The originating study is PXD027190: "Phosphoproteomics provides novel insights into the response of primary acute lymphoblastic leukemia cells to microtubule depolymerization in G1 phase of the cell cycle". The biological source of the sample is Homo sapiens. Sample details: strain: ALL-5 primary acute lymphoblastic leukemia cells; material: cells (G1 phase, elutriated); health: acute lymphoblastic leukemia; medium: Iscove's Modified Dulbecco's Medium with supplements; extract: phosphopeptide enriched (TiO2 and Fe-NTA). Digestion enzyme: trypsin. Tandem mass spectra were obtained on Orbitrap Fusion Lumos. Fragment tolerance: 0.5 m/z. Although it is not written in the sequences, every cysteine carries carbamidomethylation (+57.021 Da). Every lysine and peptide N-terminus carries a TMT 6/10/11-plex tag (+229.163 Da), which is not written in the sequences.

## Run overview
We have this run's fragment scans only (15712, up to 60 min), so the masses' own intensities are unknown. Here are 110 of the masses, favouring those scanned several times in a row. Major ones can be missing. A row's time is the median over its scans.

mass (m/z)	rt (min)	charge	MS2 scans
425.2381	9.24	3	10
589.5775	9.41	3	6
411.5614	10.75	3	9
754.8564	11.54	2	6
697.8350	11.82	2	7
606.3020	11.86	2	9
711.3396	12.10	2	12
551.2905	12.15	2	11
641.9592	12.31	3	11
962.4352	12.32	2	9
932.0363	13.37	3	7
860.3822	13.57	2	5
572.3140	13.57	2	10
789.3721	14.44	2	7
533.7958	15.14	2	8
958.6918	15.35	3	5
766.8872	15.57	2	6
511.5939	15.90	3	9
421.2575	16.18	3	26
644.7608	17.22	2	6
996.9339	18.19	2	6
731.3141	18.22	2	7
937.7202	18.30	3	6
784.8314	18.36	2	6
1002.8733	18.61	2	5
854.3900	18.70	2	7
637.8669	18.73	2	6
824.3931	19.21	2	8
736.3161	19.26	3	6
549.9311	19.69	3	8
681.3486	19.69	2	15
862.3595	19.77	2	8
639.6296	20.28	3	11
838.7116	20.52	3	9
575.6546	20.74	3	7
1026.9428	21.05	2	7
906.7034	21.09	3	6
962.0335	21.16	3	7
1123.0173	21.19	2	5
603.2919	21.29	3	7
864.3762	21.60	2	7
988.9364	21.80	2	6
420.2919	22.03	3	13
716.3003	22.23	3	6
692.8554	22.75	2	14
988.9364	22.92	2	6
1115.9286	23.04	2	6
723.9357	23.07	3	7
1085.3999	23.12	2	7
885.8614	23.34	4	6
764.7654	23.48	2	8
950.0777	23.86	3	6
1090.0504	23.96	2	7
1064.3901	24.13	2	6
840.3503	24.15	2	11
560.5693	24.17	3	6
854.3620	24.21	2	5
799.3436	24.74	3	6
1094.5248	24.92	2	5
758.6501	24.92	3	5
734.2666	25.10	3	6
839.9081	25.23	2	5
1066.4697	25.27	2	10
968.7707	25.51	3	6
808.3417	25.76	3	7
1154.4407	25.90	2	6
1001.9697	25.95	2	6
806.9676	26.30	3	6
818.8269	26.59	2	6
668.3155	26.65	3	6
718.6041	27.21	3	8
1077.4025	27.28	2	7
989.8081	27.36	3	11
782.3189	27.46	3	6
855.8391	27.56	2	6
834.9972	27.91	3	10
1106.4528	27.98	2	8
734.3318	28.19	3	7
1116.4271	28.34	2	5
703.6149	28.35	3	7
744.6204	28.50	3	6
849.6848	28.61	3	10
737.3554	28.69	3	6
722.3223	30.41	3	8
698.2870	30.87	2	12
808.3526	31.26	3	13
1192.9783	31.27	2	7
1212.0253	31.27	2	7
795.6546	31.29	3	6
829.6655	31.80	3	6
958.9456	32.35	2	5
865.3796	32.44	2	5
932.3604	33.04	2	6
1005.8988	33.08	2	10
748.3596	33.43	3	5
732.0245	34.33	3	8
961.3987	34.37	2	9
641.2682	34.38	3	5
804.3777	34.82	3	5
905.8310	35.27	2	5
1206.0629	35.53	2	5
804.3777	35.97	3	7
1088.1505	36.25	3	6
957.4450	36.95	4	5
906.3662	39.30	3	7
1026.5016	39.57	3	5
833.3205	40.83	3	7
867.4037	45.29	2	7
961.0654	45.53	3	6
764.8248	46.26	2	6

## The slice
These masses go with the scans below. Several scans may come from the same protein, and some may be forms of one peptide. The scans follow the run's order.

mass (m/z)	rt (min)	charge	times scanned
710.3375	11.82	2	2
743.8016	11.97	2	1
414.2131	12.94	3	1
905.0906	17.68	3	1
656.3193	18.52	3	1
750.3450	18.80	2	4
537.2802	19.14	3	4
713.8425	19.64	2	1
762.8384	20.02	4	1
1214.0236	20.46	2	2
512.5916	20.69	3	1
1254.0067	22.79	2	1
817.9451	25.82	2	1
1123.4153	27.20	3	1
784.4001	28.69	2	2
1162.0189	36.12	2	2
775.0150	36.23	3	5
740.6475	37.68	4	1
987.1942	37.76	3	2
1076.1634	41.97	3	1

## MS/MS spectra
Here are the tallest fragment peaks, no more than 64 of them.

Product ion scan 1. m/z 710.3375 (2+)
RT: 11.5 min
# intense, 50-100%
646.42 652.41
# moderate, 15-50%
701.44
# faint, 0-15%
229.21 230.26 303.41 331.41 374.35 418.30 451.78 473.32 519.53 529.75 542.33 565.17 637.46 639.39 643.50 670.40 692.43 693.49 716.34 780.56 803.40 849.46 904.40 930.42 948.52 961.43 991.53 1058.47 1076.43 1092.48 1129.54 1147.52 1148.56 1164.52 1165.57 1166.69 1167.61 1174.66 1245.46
Candidate: TSTSSSS[+79.9663]VQAR (confidence 95%)
Source protein: Apoptotic chromatin condensation inducer in the nucleus (ACIN1, Q9UKV3)
Ion assignments: p-H2O++ (701.44); y4 (473.32); b7-H3PO4 (849.46); y10-H3PO4 (991.53); b8-H3PO4 (948.52); b1 (331.41); y3 (374.35); b3 (519.53); y8-H3PO4 (803.40); b10-H3PO4 (1147.52); y9-H3PO4 (904.40); b2 (418.30); b6 (780.56); y7-H3PO4 (716.34); y5-H3PO4 (542.33); b9 (1174.66); b10-H3PO4 M+1 (1148.56)

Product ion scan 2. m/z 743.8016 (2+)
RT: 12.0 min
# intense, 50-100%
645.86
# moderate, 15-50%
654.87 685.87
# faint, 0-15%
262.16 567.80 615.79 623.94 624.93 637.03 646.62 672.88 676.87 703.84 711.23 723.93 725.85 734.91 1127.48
Candidate: MGS[+79.9663]RS[+79.9663]TSESR (confidence 15%); alternatively MGS[+79.9663]RSTS[+79.9663]ESR (confidence 15%); alternatively MGSRS[+79.9663]TS[+79.9663]ESR (confidence 10%); alternatively MGS[+79.9663]RST[+79.9663]SESR (confidence 5%)
Same sequence; the site is what is uncertain.
Source protein: Apoptotic chromatin condensation inducer in the nucleus (ACIN1, Q9UKV3), if the peptide is right
Ion assignments, assuming the first: p-H2O++ (734.91); y2 (262.16); b8-H3PO4 (1127.48)

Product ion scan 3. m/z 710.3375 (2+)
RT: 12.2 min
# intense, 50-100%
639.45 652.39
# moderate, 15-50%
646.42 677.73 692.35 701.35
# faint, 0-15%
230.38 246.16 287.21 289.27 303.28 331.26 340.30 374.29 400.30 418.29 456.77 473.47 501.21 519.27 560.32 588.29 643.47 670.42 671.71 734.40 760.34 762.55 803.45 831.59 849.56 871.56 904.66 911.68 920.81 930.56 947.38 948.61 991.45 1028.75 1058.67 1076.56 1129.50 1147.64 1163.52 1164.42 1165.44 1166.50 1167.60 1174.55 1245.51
The same precursor as scan 1. A modification may sit on another residue here, which would move the fragments between the two sites. Shared peaks include scan 1's b1, b2, b3, b9, y3 and y4.
Candidate: TSTS[+79.9663]SSSVQAR (confidence 90%)
Source protein: Apoptotic chromatin condensation inducer in the nucleus (ACIN1, Q9UKV3)
Ion assignments: p-H2O++ (701.35); b4-H3PO4 (588.29); y7 (734.40); y5 (560.32); y10-H3PO4 (991.45); y8-H3PO4 (803.45); b10-H3PO4 (1147.64); b3 (519.27); b6-H3PO4 (762.55); b8-H3PO4 (948.61); b1 (331.26); y9-H3PO4 (904.66); y3 (374.29); y4 (473.47); b2 (418.29); b9-H3PO4 (1076.56); b7 (947.38); b9 (1174.55); y2 (246.16)

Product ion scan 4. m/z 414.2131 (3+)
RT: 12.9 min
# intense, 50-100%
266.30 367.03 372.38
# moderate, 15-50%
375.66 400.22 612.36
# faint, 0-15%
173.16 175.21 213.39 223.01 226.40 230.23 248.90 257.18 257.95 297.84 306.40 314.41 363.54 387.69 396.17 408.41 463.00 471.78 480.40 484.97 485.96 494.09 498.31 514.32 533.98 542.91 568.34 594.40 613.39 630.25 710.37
Candidate: SES[+79.9663]PRLSR (confidence 55%); alternatively S[+79.9663]ESPRLSR (confidence 25%); alternatively SESPRLS[+79.9663]R (confidence 5%)
Same sequence; the site is what is uncertain.
Source protein: Pleckstrin homology-like domain family B member 1 (PHLDB1, Q86UU1)
Ion assignments, assuming the first: y4++ (266.30); y3 (375.66); b4-H3PO4 (612.36); b7-H3PO4++ (484.97); b4 (710.37); p-H2O+++ (408.41); y1 (175.21); b7++ (533.98); y7++ (463.00)

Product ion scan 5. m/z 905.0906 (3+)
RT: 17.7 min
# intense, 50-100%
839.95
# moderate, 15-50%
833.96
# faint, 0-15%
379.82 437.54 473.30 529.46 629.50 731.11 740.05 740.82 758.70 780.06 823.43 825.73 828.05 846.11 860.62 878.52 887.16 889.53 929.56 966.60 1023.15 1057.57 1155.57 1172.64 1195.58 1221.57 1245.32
Candidate: S[+79.9663]SSISEEKGDS[+79.9663]DDEKPR (confidence 35%); alternatively SSS[+79.9663]ISEEKGDS[+79.9663]DDEKPR (confidence 30%); alternatively SS[+79.9663]SISEEKGDS[+79.9663]DDEKPR (confidence 25%)
Same sequence; the site is what is uncertain.
Source protein: Apoptotic chromatin condensation inducer in the nucleus (ACIN1, Q9UKV3)
Ion assignments, assuming the first: y10-H2O++ (833.96); b10++ (780.06); y4 (758.70); b10-H3PO4++ (731.11); y7-H3PO4++ (529.46); y7 (1155.57); y7-H3PO4 (1057.57); b3-H3PO4 (473.30)

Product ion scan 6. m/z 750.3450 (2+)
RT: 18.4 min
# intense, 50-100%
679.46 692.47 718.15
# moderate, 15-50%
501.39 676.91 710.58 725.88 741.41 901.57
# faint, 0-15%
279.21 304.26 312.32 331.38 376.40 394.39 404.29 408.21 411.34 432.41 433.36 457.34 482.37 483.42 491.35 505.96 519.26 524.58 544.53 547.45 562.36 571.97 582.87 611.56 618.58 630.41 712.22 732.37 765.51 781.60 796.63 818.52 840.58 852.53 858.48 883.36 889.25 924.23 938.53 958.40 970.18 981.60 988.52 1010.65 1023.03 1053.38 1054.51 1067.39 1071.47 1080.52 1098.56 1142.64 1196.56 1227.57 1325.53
Candidate: TTS[+79.9663]PLEEEER (confidence 95%)
Source protein: Apoptotic chromatin condensation inducer in the nucleus (ACIN1, Q9UKV3)
Ion assignments: y7 (901.57); b3-H3PO4 (501.39); p-H2O++ (741.41); y4 (562.36); y2 (304.26); b6 (938.53); b9 (1325.53); y3 (433.36); b8 (1196.56); b8-H3PO4 (1098.56); b6-H3PO4 (840.58); b1 (331.38); y9-H3PO4 (1071.47); y7-H2O (883.36); b2 (432.41); b7 (1067.39); b9-H3PO4 (1227.57)

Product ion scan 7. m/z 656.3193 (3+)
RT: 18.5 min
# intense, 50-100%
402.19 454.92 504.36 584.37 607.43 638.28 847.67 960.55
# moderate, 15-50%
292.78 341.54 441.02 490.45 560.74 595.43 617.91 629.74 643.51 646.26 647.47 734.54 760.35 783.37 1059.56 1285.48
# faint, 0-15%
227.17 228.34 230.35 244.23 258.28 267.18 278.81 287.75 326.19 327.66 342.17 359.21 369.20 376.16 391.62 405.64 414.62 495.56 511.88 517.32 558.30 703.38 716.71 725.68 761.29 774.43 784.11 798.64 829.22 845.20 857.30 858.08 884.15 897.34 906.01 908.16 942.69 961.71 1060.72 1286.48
Candidate: ERS[+79.9663]PEVLSGGEDGAVR (confidence 99%)
Source protein: THO complex subunit 6 (THOC6, Q86W42)
Ion assignments: b6++ (504.36); b14++ (847.67); y10 (960.55); y4 (402.19); b5++ (454.92); b7++ (560.74); b3-H3PO4++ (292.78); y13++ (643.51); b12-H3PO4++ (734.54); b4-H3PO4++ or b3++ (341.54); b12++ (783.37); y8 (760.35); y13 (1285.48); y11 (1059.56); y6 (646.26); b14-H3PO4++ (798.64); y5 (517.32); b5-H3PO4++ (405.64); b7-H3PO4++ (511.88); b11++ (725.68); b2++ (258.28); y13 M+1 (1286.48); y7 (703.38); b1 (359.21); b12-H2O++ (774.43); y10 M+1 (961.71); y11 M+1 (1060.72)

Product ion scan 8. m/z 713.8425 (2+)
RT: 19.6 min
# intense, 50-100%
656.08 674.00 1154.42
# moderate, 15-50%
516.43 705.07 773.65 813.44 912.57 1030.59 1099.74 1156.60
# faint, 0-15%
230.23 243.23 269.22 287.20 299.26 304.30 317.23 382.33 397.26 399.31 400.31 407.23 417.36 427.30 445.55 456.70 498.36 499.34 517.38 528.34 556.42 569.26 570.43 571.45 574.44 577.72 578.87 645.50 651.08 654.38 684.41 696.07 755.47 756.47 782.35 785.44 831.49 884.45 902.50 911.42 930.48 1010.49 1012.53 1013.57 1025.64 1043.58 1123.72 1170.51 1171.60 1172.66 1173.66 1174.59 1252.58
Candidate: S[+79.9663]QEQEVLER (confidence 99%)
Source protein: Apoptotic chromatin condensation inducer in the nucleus (ACIN1, Q9UKV3)
Ion assignments: p-H2O++ (705.07); y4 (516.43); y6 (773.65); b5-H3PO4 (813.44); y8 (1030.59); b6-H3PO4 (912.57); b5 (911.42); b3-H3PO4 (556.42); b6 (1010.49); y3 (417.36); y5 (645.50); b7-H3PO4 (1025.64); y7 (902.50); b4-H3PO4 (684.41); b3 (654.38); b2-H3PO4 (427.30); b8 (1252.58); b1 (397.26); b7 (1123.72); y7-H2O (884.45); b4 (782.35); y3-NH3 (400.31); y2 (304.30); y8-H2O (1012.53); y6-H2O (755.47); y2-NH3 (287.20); y3-H2O (399.31); y4-H2O (498.36); y4 M+1 (517.38)

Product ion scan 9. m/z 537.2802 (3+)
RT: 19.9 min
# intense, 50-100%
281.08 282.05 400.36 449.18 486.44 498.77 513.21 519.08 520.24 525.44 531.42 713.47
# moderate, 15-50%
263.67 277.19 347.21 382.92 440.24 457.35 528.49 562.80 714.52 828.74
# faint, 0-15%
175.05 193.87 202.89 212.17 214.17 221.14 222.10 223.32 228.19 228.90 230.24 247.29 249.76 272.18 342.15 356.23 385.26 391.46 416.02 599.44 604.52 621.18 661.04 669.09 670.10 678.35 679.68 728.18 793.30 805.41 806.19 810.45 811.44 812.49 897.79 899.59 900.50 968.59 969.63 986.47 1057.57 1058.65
Candidate: RS[+79.9663]ASADNLTLPR (confidence 99%)
Source protein: Cyclin-Y (CCNY, Q8ND76)
Ion assignments: p-H2O+++ (531.42); b6++ (449.18); a2 (525.44); y4 (486.44); b6-H3PO4++ (400.36); y6 (713.47); b7-H3PO4++ (457.35); b5-H2O++ (382.92); y7 (828.74); b6-H2O++ (440.24); b3-H3PO4++ (263.67); b2++ (277.19); b8++ (562.80); y6 M+1 (714.52); y5 (599.44); b9-H2O++ or y11-NH3++ (604.52); b2-H3PO4++ (228.19); y3 (385.26); y8 (899.59); y2 (272.18); b4++ (356.23); b10-H2O++ (661.04); b10-H3PO4++ (621.18); y10 (1057.57); y9 (986.47); y8 M+1 (900.50); y9-H2O (968.59); y1 (175.05); y9-H2O M+1 (969.63); y10 M+1 (1058.65)

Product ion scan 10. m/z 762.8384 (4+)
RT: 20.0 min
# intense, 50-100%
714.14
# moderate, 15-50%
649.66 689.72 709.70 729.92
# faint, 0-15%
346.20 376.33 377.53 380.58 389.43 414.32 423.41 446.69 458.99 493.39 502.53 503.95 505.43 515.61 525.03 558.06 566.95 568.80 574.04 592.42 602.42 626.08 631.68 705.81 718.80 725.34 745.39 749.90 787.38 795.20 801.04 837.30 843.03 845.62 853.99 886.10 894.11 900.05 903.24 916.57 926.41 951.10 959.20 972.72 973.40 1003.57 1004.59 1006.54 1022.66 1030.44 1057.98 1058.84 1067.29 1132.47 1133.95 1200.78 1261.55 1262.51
Candidate: ALTSADGASEEQS[+79.9663]QNDEDNQGSEK (confidence 98%)
Source protein: Small ribosomal subunit protein mS27 (MRPS27, Q92552)
Ion assignments: y4 (649.66); b13-H3PO4++ (729.92); b8 (916.57); y2 (505.43); y1 (376.33); b8++ (458.99); y3 (592.42); y14++ (959.20); b15++ (900.05); b14++ (843.03); b9 (1003.57); y7++ (503.95); b4 (602.42); b2 (414.32); y1 M+1 (377.53); b9 M+1 (1004.59); y7 (1006.54)

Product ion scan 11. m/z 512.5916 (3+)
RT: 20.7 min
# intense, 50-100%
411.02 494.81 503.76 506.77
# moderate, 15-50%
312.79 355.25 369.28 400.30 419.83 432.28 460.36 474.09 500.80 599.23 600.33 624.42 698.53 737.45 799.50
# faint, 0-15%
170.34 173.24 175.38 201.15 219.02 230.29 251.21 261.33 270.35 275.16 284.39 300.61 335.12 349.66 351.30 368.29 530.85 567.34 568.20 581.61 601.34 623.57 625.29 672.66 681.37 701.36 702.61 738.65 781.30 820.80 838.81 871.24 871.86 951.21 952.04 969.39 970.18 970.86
Candidate: HSLGLTVS[+79.9663]PCR (confidence 99%)
Source protein: Uncharacterized protein C14orf93 (C14orf93, Q9H972)
Ion assignments: b8-H3PO4++ (503.76); b6-H2O++ (411.02); p-H2O+++ (506.77); b6++ (419.83); b7-H2O++ (460.36); y4 (599.23); y3 (432.28); b5++ (369.28); y6 (799.50); y6++ (400.30); b5 (737.45); b4 (624.42); b4++ (312.79); y6-H3PO4 (701.36); b3 (567.34); y6-H3PO4++ (351.30); y5++ (349.66); b3++ (284.39); y8 (969.39); b4 M+1 (625.29); y2 (335.12); b5 M+1 (738.65); b3 M+1 (568.20); y4-H3PO4++ (251.21)

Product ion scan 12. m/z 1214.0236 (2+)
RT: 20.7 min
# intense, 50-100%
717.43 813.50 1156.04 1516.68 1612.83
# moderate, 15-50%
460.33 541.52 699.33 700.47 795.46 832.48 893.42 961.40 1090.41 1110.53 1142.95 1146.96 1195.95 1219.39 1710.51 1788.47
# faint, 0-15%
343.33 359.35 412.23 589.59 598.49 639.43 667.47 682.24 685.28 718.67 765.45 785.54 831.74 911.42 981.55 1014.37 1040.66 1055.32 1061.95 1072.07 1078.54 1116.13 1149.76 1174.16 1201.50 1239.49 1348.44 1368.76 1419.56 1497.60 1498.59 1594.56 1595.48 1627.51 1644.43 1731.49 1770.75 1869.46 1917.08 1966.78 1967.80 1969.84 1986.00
Candidate: LS[+79.9663]EGSQPAEEEEDQETPSR (confidence 99%)
Source protein: Apoptotic chromatin condensation inducer in the nucleus (ACIN1, Q9UKV3)
Ion assignments: y6 (717.43); y13 (1516.68); b13-H3PO4 (1612.83); b6-H3PO4 (813.50); b6-H2O (893.42); y16 (1788.47); y6-H2O (699.33); b3-H3PO4 (541.52); b13 (1710.51); y8 (961.40); y4 (460.33); y9 (1090.41); y7 (832.48); b9-H3PO4 (1110.53); y10 (1219.39); b2-H3PO4 (412.23); y14-NH3 (1627.51); b5-H3PO4 (685.28); b12-H3PO4 (1497.60); b6 (911.42); y3 (359.35); b5-H2O (765.45); b11-H3PO4 (1368.76); b10-H3PO4 (1239.49); y10-H2O (1201.50); y11 (1348.44); b4-H3PO4 (598.49); b3 (639.43); y12 (1419.56); y16-H2O (1770.75); b1 (343.33); b8-H3PO4 (981.55)

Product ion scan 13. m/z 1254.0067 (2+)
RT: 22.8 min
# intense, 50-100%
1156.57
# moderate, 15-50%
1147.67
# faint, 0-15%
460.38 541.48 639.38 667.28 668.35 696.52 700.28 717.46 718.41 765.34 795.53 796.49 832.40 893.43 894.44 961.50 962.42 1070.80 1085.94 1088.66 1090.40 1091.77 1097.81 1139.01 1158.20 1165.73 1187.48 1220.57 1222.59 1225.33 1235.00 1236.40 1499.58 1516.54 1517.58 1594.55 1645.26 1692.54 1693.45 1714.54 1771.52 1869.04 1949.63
Against scan 12, the neutral mass is about 79.97 Da heavier. Shared peaks include that scan's y4, y6, y7, y8 and y13.
Candidate: LS[+79.9663]EGS[+79.9663]QPAEEEEDQETPSR (confidence 90%)
Source protein: Apoptotic chromatin condensation inducer in the nucleus (ACIN1, Q9UKV3)
Ion assignments: b6-H3PO4 (893.43); y6 (717.46); b6-H3PO4 M+1 (894.44); y13 (1516.54); b13-H3PO4 (1692.54); y6 M+1 (718.41); b13-H3PO4 M+1 (1693.45); y4 (460.38); b5-H3PO4 (765.34); y8 (961.50); b3-H3PO4 (541.48); y7 (832.40); y8 M+1 (962.42)

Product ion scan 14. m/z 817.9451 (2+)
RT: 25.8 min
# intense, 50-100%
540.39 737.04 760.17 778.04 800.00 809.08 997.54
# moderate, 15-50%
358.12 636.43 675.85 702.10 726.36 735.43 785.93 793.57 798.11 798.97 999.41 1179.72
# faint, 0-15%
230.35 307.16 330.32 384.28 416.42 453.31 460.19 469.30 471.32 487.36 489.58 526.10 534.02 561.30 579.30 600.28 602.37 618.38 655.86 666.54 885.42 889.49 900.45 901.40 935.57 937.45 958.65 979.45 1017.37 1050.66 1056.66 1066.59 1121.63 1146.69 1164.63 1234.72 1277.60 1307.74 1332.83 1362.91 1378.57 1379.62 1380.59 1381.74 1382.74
Candidate: QLS[+79.9663]PATQLAIQR (confidence 99%)
Source protein: Uncharacterized protein C14orf93 (C14orf93, Q9H972)
Ion assignments: b3-H3PO4 (540.39); p-H2O++ (809.08); y9 (997.54); y11-H3PO4 (1179.72); b1 (358.12); b4 (735.43); y10-H3PO4 (1066.59); b2 (471.32); y9-H2O (979.45); b9-H3PO4 (1121.63); y8 (900.45); a1 (330.32); y4 (487.36); y3 (416.42); b7-H3PO4 (937.45); y5 (600.28); b10-H3PO4 (1234.72); b6-H2O (889.49); y4-H2O (469.30); y10-H3PO4++ (534.02); b8-H3PO4 (1050.66); y10 (1164.63); b11-H3PO4 (1362.91); b7-H2O (1017.37); b10 (1332.83); y11 (1277.60); b2-H2O (453.31); y10-H2O (1146.69)

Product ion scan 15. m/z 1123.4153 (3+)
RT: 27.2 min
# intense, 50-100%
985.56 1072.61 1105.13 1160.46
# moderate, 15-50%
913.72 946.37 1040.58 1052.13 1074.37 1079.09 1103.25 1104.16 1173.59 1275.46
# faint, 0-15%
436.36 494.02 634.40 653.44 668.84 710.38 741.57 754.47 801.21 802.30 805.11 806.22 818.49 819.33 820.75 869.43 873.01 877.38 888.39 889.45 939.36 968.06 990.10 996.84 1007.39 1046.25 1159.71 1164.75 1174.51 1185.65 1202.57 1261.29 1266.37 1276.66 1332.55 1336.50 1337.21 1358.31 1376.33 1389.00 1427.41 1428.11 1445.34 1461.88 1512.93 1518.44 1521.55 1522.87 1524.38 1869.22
Candidate: no confident match

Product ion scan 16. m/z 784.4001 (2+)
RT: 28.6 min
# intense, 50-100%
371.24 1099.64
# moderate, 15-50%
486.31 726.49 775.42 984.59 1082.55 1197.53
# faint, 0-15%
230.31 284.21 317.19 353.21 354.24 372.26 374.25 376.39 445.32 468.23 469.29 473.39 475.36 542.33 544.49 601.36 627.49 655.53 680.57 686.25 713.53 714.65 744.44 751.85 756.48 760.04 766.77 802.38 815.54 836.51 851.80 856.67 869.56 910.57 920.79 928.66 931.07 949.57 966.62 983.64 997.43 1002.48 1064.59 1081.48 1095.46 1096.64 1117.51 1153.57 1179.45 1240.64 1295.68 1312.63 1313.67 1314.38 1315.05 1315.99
Candidate: SGVS[+79.9663]ITIDDPVR (confidence 99%)
Source protein: Apoptotic chromatin condensation inducer in the nucleus (ACIN1, Q9UKV3)
Ion assignments: y3 (371.24); b9-H3PO4 (1099.64); b8-H3PO4 (984.59); y4 (486.31); b9 (1197.53); b8 (1082.55); p-H2O++ (775.42); b5-H3PO4 (655.53); b4-H3PO4 (542.33); y7 (815.54); y8 (928.66); b3 (473.39); y8-H2O (910.57); y9-H3PO4 (997.43); y3-H2O (353.21); y5 (601.36); b6-H3PO4 (756.48); b7-H3PO4 (869.56); b7-H2O (949.57); b2 (374.25); a3 (445.32); b11-H3PO4 (1295.68); y11-H3PO4 (1153.57); y3 M+1 (372.26); y4-H2O (468.23); b6-H2O (836.51); b8-H2O (1064.59); y10-H3PO4 (1096.64)

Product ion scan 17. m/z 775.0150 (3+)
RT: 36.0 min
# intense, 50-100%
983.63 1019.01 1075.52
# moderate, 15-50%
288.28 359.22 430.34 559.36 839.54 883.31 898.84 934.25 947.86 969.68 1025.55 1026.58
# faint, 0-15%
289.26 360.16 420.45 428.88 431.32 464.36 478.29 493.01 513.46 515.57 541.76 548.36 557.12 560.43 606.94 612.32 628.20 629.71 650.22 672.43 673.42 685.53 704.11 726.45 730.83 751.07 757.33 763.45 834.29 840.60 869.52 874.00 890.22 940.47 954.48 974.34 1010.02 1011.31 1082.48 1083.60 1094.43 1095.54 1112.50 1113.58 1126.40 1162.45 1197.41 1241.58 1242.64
Candidate: S[+79.9663]ESLIDASEDS[+79.9663]QLEAAIR (confidence 60%); alternatively SES[+79.9663]LIDASEDS[+79.9663]QLEAAIR (confidence 40%)
Same sequence; the site is what is uncertain.
Source protein: UBX domain-containing protein 7 (UBXN7, O94888)
Ion assignments, assuming the first: b13++ (883.31); b7 (1025.55); y4 (430.34); b5 (839.54); y5 (559.36); y2 (288.28); b14++ (947.86); y3 (359.22); b16-H3PO4++ (969.68); b7 M+1 (1026.58); b15-H3PO4++ (934.25); y11++ (650.22); b5 M+1 (840.60); y6 (672.43); b13-H3PO4++ (834.29); b6 (954.48); y12++ (685.53); y4 M+1 (431.32); b4 (726.45); y5 M+1 (560.43); y9 (1082.48); y8-H3PO4 (869.52); y3 M+1 (360.16); y9-H3PO4++ (493.01); y6 M+1 (673.42); b8 (1112.50); y9 M+1 (1083.60); b13-H2O++ (874.00); b9 (1241.58); y9++ (541.76); b9 M+1 (1242.64); b9-H2O++ (612.32)

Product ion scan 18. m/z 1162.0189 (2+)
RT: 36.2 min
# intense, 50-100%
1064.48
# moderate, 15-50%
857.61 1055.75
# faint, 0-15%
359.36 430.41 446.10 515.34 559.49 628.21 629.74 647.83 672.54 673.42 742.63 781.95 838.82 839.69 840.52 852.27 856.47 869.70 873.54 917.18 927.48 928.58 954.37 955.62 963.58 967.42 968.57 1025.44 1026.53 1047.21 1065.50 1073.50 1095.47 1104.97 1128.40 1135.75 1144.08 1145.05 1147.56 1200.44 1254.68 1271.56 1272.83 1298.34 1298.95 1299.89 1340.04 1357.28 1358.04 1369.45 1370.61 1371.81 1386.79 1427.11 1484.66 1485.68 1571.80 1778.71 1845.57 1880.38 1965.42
Candidate: SES[+79.9663]LIDASEDS[+79.9663]QLEAAIR (confidence 85%); alternatively S[+79.9663]ESLIDASEDS[+79.9663]QLEAAIR (confidence 15%)
Same sequence; the site is what is uncertain.
Source protein: UBX domain-containing protein 7 (UBXN7, O94888)
Ion assignments, assuming the first: y9-H2O (1064.48); b6-H3PO4 (856.47); b8-NH3 (1095.47); b6 (954.37); y12 (1369.45); y4 (430.41); y8-H3PO4 (869.70); b3-H3PO4 (515.34); b4-H3PO4 (628.21); y12-H3PO4 (1271.56); b7 (1025.44); y8 (967.42); y13 (1484.66); b2 (446.10); y13-H3PO4 (1386.79); y11-H3PO4 (1200.44); b7-H3PO4 (927.48); y6 (672.54); y3 (359.36); y5 (559.49)

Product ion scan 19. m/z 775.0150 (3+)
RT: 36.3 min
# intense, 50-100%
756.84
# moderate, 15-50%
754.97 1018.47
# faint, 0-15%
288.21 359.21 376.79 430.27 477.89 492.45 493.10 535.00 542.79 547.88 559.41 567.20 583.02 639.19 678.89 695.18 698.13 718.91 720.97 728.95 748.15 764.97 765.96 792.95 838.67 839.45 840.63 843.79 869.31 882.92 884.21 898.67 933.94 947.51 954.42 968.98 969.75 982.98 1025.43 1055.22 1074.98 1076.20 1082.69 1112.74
Candidate: SES[+79.9663]LIDASEDS[+79.9663]QLEAAIR (confidence 45%); alternatively S[+79.9663]ESLIDASEDS[+79.9663]QLEAAIR (confidence 25%); alternatively SES[+79.9663]LIDAS[+79.9663]EDSQLEAAIR (confidence 10%); alternatively S[+79.9663]ESLIDAS[+79.9663]EDSQLEAAIR (confidence 5%)
Same sequence; the site is what is uncertain.
Source protein: UBX domain-containing protein 7 (UBXN7, O94888)
Ion assignments, assuming the first: b16++ (1018.47); b10++ (678.89); b17++ (1074.98); y2 (288.21); y4 (430.27); b5 (839.45); b15++ (982.98); y5 (559.41); b13++ (882.92); b7 (1025.43); b14++ (947.51); y3 (359.21); b14-H3PO4++ (898.67); b6 (954.42); b5 M+1 (840.63)

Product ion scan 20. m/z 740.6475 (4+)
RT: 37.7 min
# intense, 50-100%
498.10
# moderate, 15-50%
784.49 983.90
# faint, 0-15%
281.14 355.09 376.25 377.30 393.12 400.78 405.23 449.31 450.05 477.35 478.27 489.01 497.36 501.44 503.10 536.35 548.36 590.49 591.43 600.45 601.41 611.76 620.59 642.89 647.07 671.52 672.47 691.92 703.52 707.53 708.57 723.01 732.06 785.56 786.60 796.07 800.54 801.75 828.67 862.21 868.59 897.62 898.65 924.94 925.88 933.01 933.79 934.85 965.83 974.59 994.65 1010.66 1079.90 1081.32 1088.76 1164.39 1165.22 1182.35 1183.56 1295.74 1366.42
Candidate: ASLVALPEQTAS[+79.9663]EEETPPPLLTK (confidence 60%); alternatively ASLVALPEQT[+79.9663]ASEEETPPPLLTK (confidence 35%)
Same sequence; the site is what is uncertain.
Source protein: Apoptotic chromatin condensation inducer in the nucleus (ACIN1, Q9UKV3)
Ion assignments, assuming the first: y7++ (498.10); b6 (784.49); b16++ (983.90); y2 (477.35); y6++ (449.31); b6 M+1 (785.56); b5 (671.52); b4 (600.45); y5 (800.54); y3 (590.49); y6 (897.62); y1 (376.25); b11-H2O++ (647.07); y7 (994.65); y8++ (548.36); b16-H2O++ (974.59); y17++ (1088.76); b5 M+1 (672.47); b4 M+1 (601.41); y4 (703.52); y3 M+1 (591.43); y2 M+1 (478.27); y1 M+1 (377.30); y6 M+1 (898.65); b8 (1010.66)

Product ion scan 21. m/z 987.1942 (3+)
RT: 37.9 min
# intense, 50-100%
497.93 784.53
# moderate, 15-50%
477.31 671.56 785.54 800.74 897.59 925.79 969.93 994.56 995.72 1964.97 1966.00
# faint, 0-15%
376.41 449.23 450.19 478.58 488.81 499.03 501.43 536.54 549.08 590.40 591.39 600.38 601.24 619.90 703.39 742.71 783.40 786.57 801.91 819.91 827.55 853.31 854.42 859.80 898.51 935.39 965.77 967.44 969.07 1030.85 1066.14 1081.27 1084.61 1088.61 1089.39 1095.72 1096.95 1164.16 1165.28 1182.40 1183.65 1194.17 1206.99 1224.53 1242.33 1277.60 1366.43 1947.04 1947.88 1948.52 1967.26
Candidate: ASLVALPEQTAS[+79.9663]EEETPPPLLTK (confidence 75%); alternatively ASLVALPEQT[+79.9663]ASEEETPPPLLTK (confidence 20%)
Same sequence; the site is what is uncertain.
Source protein: Apoptotic chromatin condensation inducer in the nucleus (ACIN1, Q9UKV3)
Ion assignments, assuming the first: y7++ (497.93); b6 (784.53); y7 (994.56); b5 (671.56); y2 (477.31); y5 (800.74); y6 (897.59); b17-H3PO4 (1964.97); b6 M+1 (785.54); y6++ (449.23); b4 (600.38); y8 (1095.72); y1 (376.41); y6 M+1 (898.51); y3 (590.40); b21++ (1242.33); y17++ (1088.61); b14-H3PO4++ (819.91); b3 (501.43); y3 M+1 (591.39); y5 M+1 (801.91); b4 M+1 (601.24); y4 (703.39)

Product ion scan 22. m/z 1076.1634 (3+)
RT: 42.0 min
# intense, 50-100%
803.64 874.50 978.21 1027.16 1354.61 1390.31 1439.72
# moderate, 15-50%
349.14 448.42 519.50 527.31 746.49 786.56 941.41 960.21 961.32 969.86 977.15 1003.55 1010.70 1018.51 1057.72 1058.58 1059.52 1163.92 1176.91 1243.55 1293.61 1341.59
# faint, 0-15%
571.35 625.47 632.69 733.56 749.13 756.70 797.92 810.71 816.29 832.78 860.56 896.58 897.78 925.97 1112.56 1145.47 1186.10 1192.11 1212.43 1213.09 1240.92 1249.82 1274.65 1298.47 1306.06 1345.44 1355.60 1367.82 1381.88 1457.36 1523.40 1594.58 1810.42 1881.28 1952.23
Candidate: LDS[+79.9663]PPPS[+79.9663]PITEASEAAEAAEAGNLAVSSR (confidence 98%)
Source protein: 182 kDa tankyrase-1-binding protein (TNKS1BP1, Q9C0C2)
Ion assignments: y8 (803.64); b24++ (1354.61); b25++ (1390.31); b26++ (1439.72); y9 (874.50); y10 (1003.55); y3 (349.14); y4 (448.42); y11-NH3 (1057.72); b16++ (977.15); y7 (746.49); b15++ (941.41); b3-H3PO4 (527.31); b21-H3PO4++ (1163.92); b9 (1293.61); y11-NH3 M+1 (1058.58); y5 (519.50); y8-NH3 (786.56); b20++ (1176.91); b25-H3PO4++ (1341.59); b19++ (1112.56); b21++ (1212.43); y12 (1145.47); b12++ (797.92); b24-H3PO4++ (1306.06); b12 (1594.58); b22++ (1240.92); b3 (625.47); b23++ (1298.47); b12-H3PO4++ (749.13); y13 (1274.65); b22-H3PO4++ (1192.11)

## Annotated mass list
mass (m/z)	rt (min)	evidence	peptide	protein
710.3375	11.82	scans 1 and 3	TSTSSSS[+79.9663]VQAR	ACIN1
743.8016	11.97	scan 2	MGS[+79.9663]RS[+79.9663]TSESR (only a guess)	ACIN1, if the peptide is right
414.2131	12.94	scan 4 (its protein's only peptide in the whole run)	SES[+79.9663]PRLSR (site uncertain)	PHLDB1 (rests on one peptide)
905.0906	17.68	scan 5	S[+79.9663]SSISEEKGDS[+79.9663]DDEKPR (site uncertain)	ACIN1
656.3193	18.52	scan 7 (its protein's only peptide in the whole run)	ERS[+79.9663]PEVLSGGEDGAVR	THOC6 (rests on one peptide)
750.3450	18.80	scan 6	TTS[+79.9663]PLEEEER	ACIN1
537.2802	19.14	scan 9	RS[+79.9663]ASADNLTLPR	CCNY
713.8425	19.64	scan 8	S[+79.9663]QEQEVLER	ACIN1
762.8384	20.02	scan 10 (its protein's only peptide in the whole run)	ALTSADGASEEQS[+79.9663]QNDEDNQGSEK	MRPS27 (rests on one peptide)
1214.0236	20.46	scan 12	LS[+79.9663]EGSQPAEEEEDQETPSR	ACIN1
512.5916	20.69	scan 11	HSLGLTVS[+79.9663]PCR	C14orf93
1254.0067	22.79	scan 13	LS[+79.9663]EGS[+79.9663]QPAEEEEDQETPSR	ACIN1
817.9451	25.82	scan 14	QLS[+79.9663]PATQLAIQR	C14orf93
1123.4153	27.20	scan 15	unlabelled	-
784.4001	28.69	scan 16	SGVS[+79.9663]ITIDDPVR	ACIN1
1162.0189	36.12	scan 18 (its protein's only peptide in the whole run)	SES[+79.9663]LIDASEDS[+79.9663]QLEAAIR (site uncertain)	UBXN7 (rests on one peptide)
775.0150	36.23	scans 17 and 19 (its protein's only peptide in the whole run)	S[+79.9663]ESLIDASEDS[+79.9663]QLEAAIR (site uncertain)	UBXN7 (rests on one peptide)
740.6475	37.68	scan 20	ASLVALPEQTAS[+79.9663]EEETPPPLLTK (site uncertain)	ACIN1
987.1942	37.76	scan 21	ASLVALPEQTAS[+79.9663]EEETPPPLLTK (site uncertain)	ACIN1
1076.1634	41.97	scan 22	LDS[+79.9663]PPPS[+79.9663]PITEASEAAEAAEAGNLAVSSR	TNKS1BP1

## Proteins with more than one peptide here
- Scans 1, 3, 5, 6, 8, 12, 13, 16, 20 and 21: 7 peptides of Apoptotic chromatin condensation inducer in the nucleus (ACIN1, Q9UKV3). These scans cover residues 206-222, 239-257, 328-336, 363-372, 399-421, 697-707 and 987-998 of its 1341 residues. Scan 2 may belong here too.
- Scans 11 and 14: 2 peptides of Uncharacterized protein C14orf93 (C14orf93, Q9H972). These scans cover residues 222-233 and 278-288 of its 538 residues.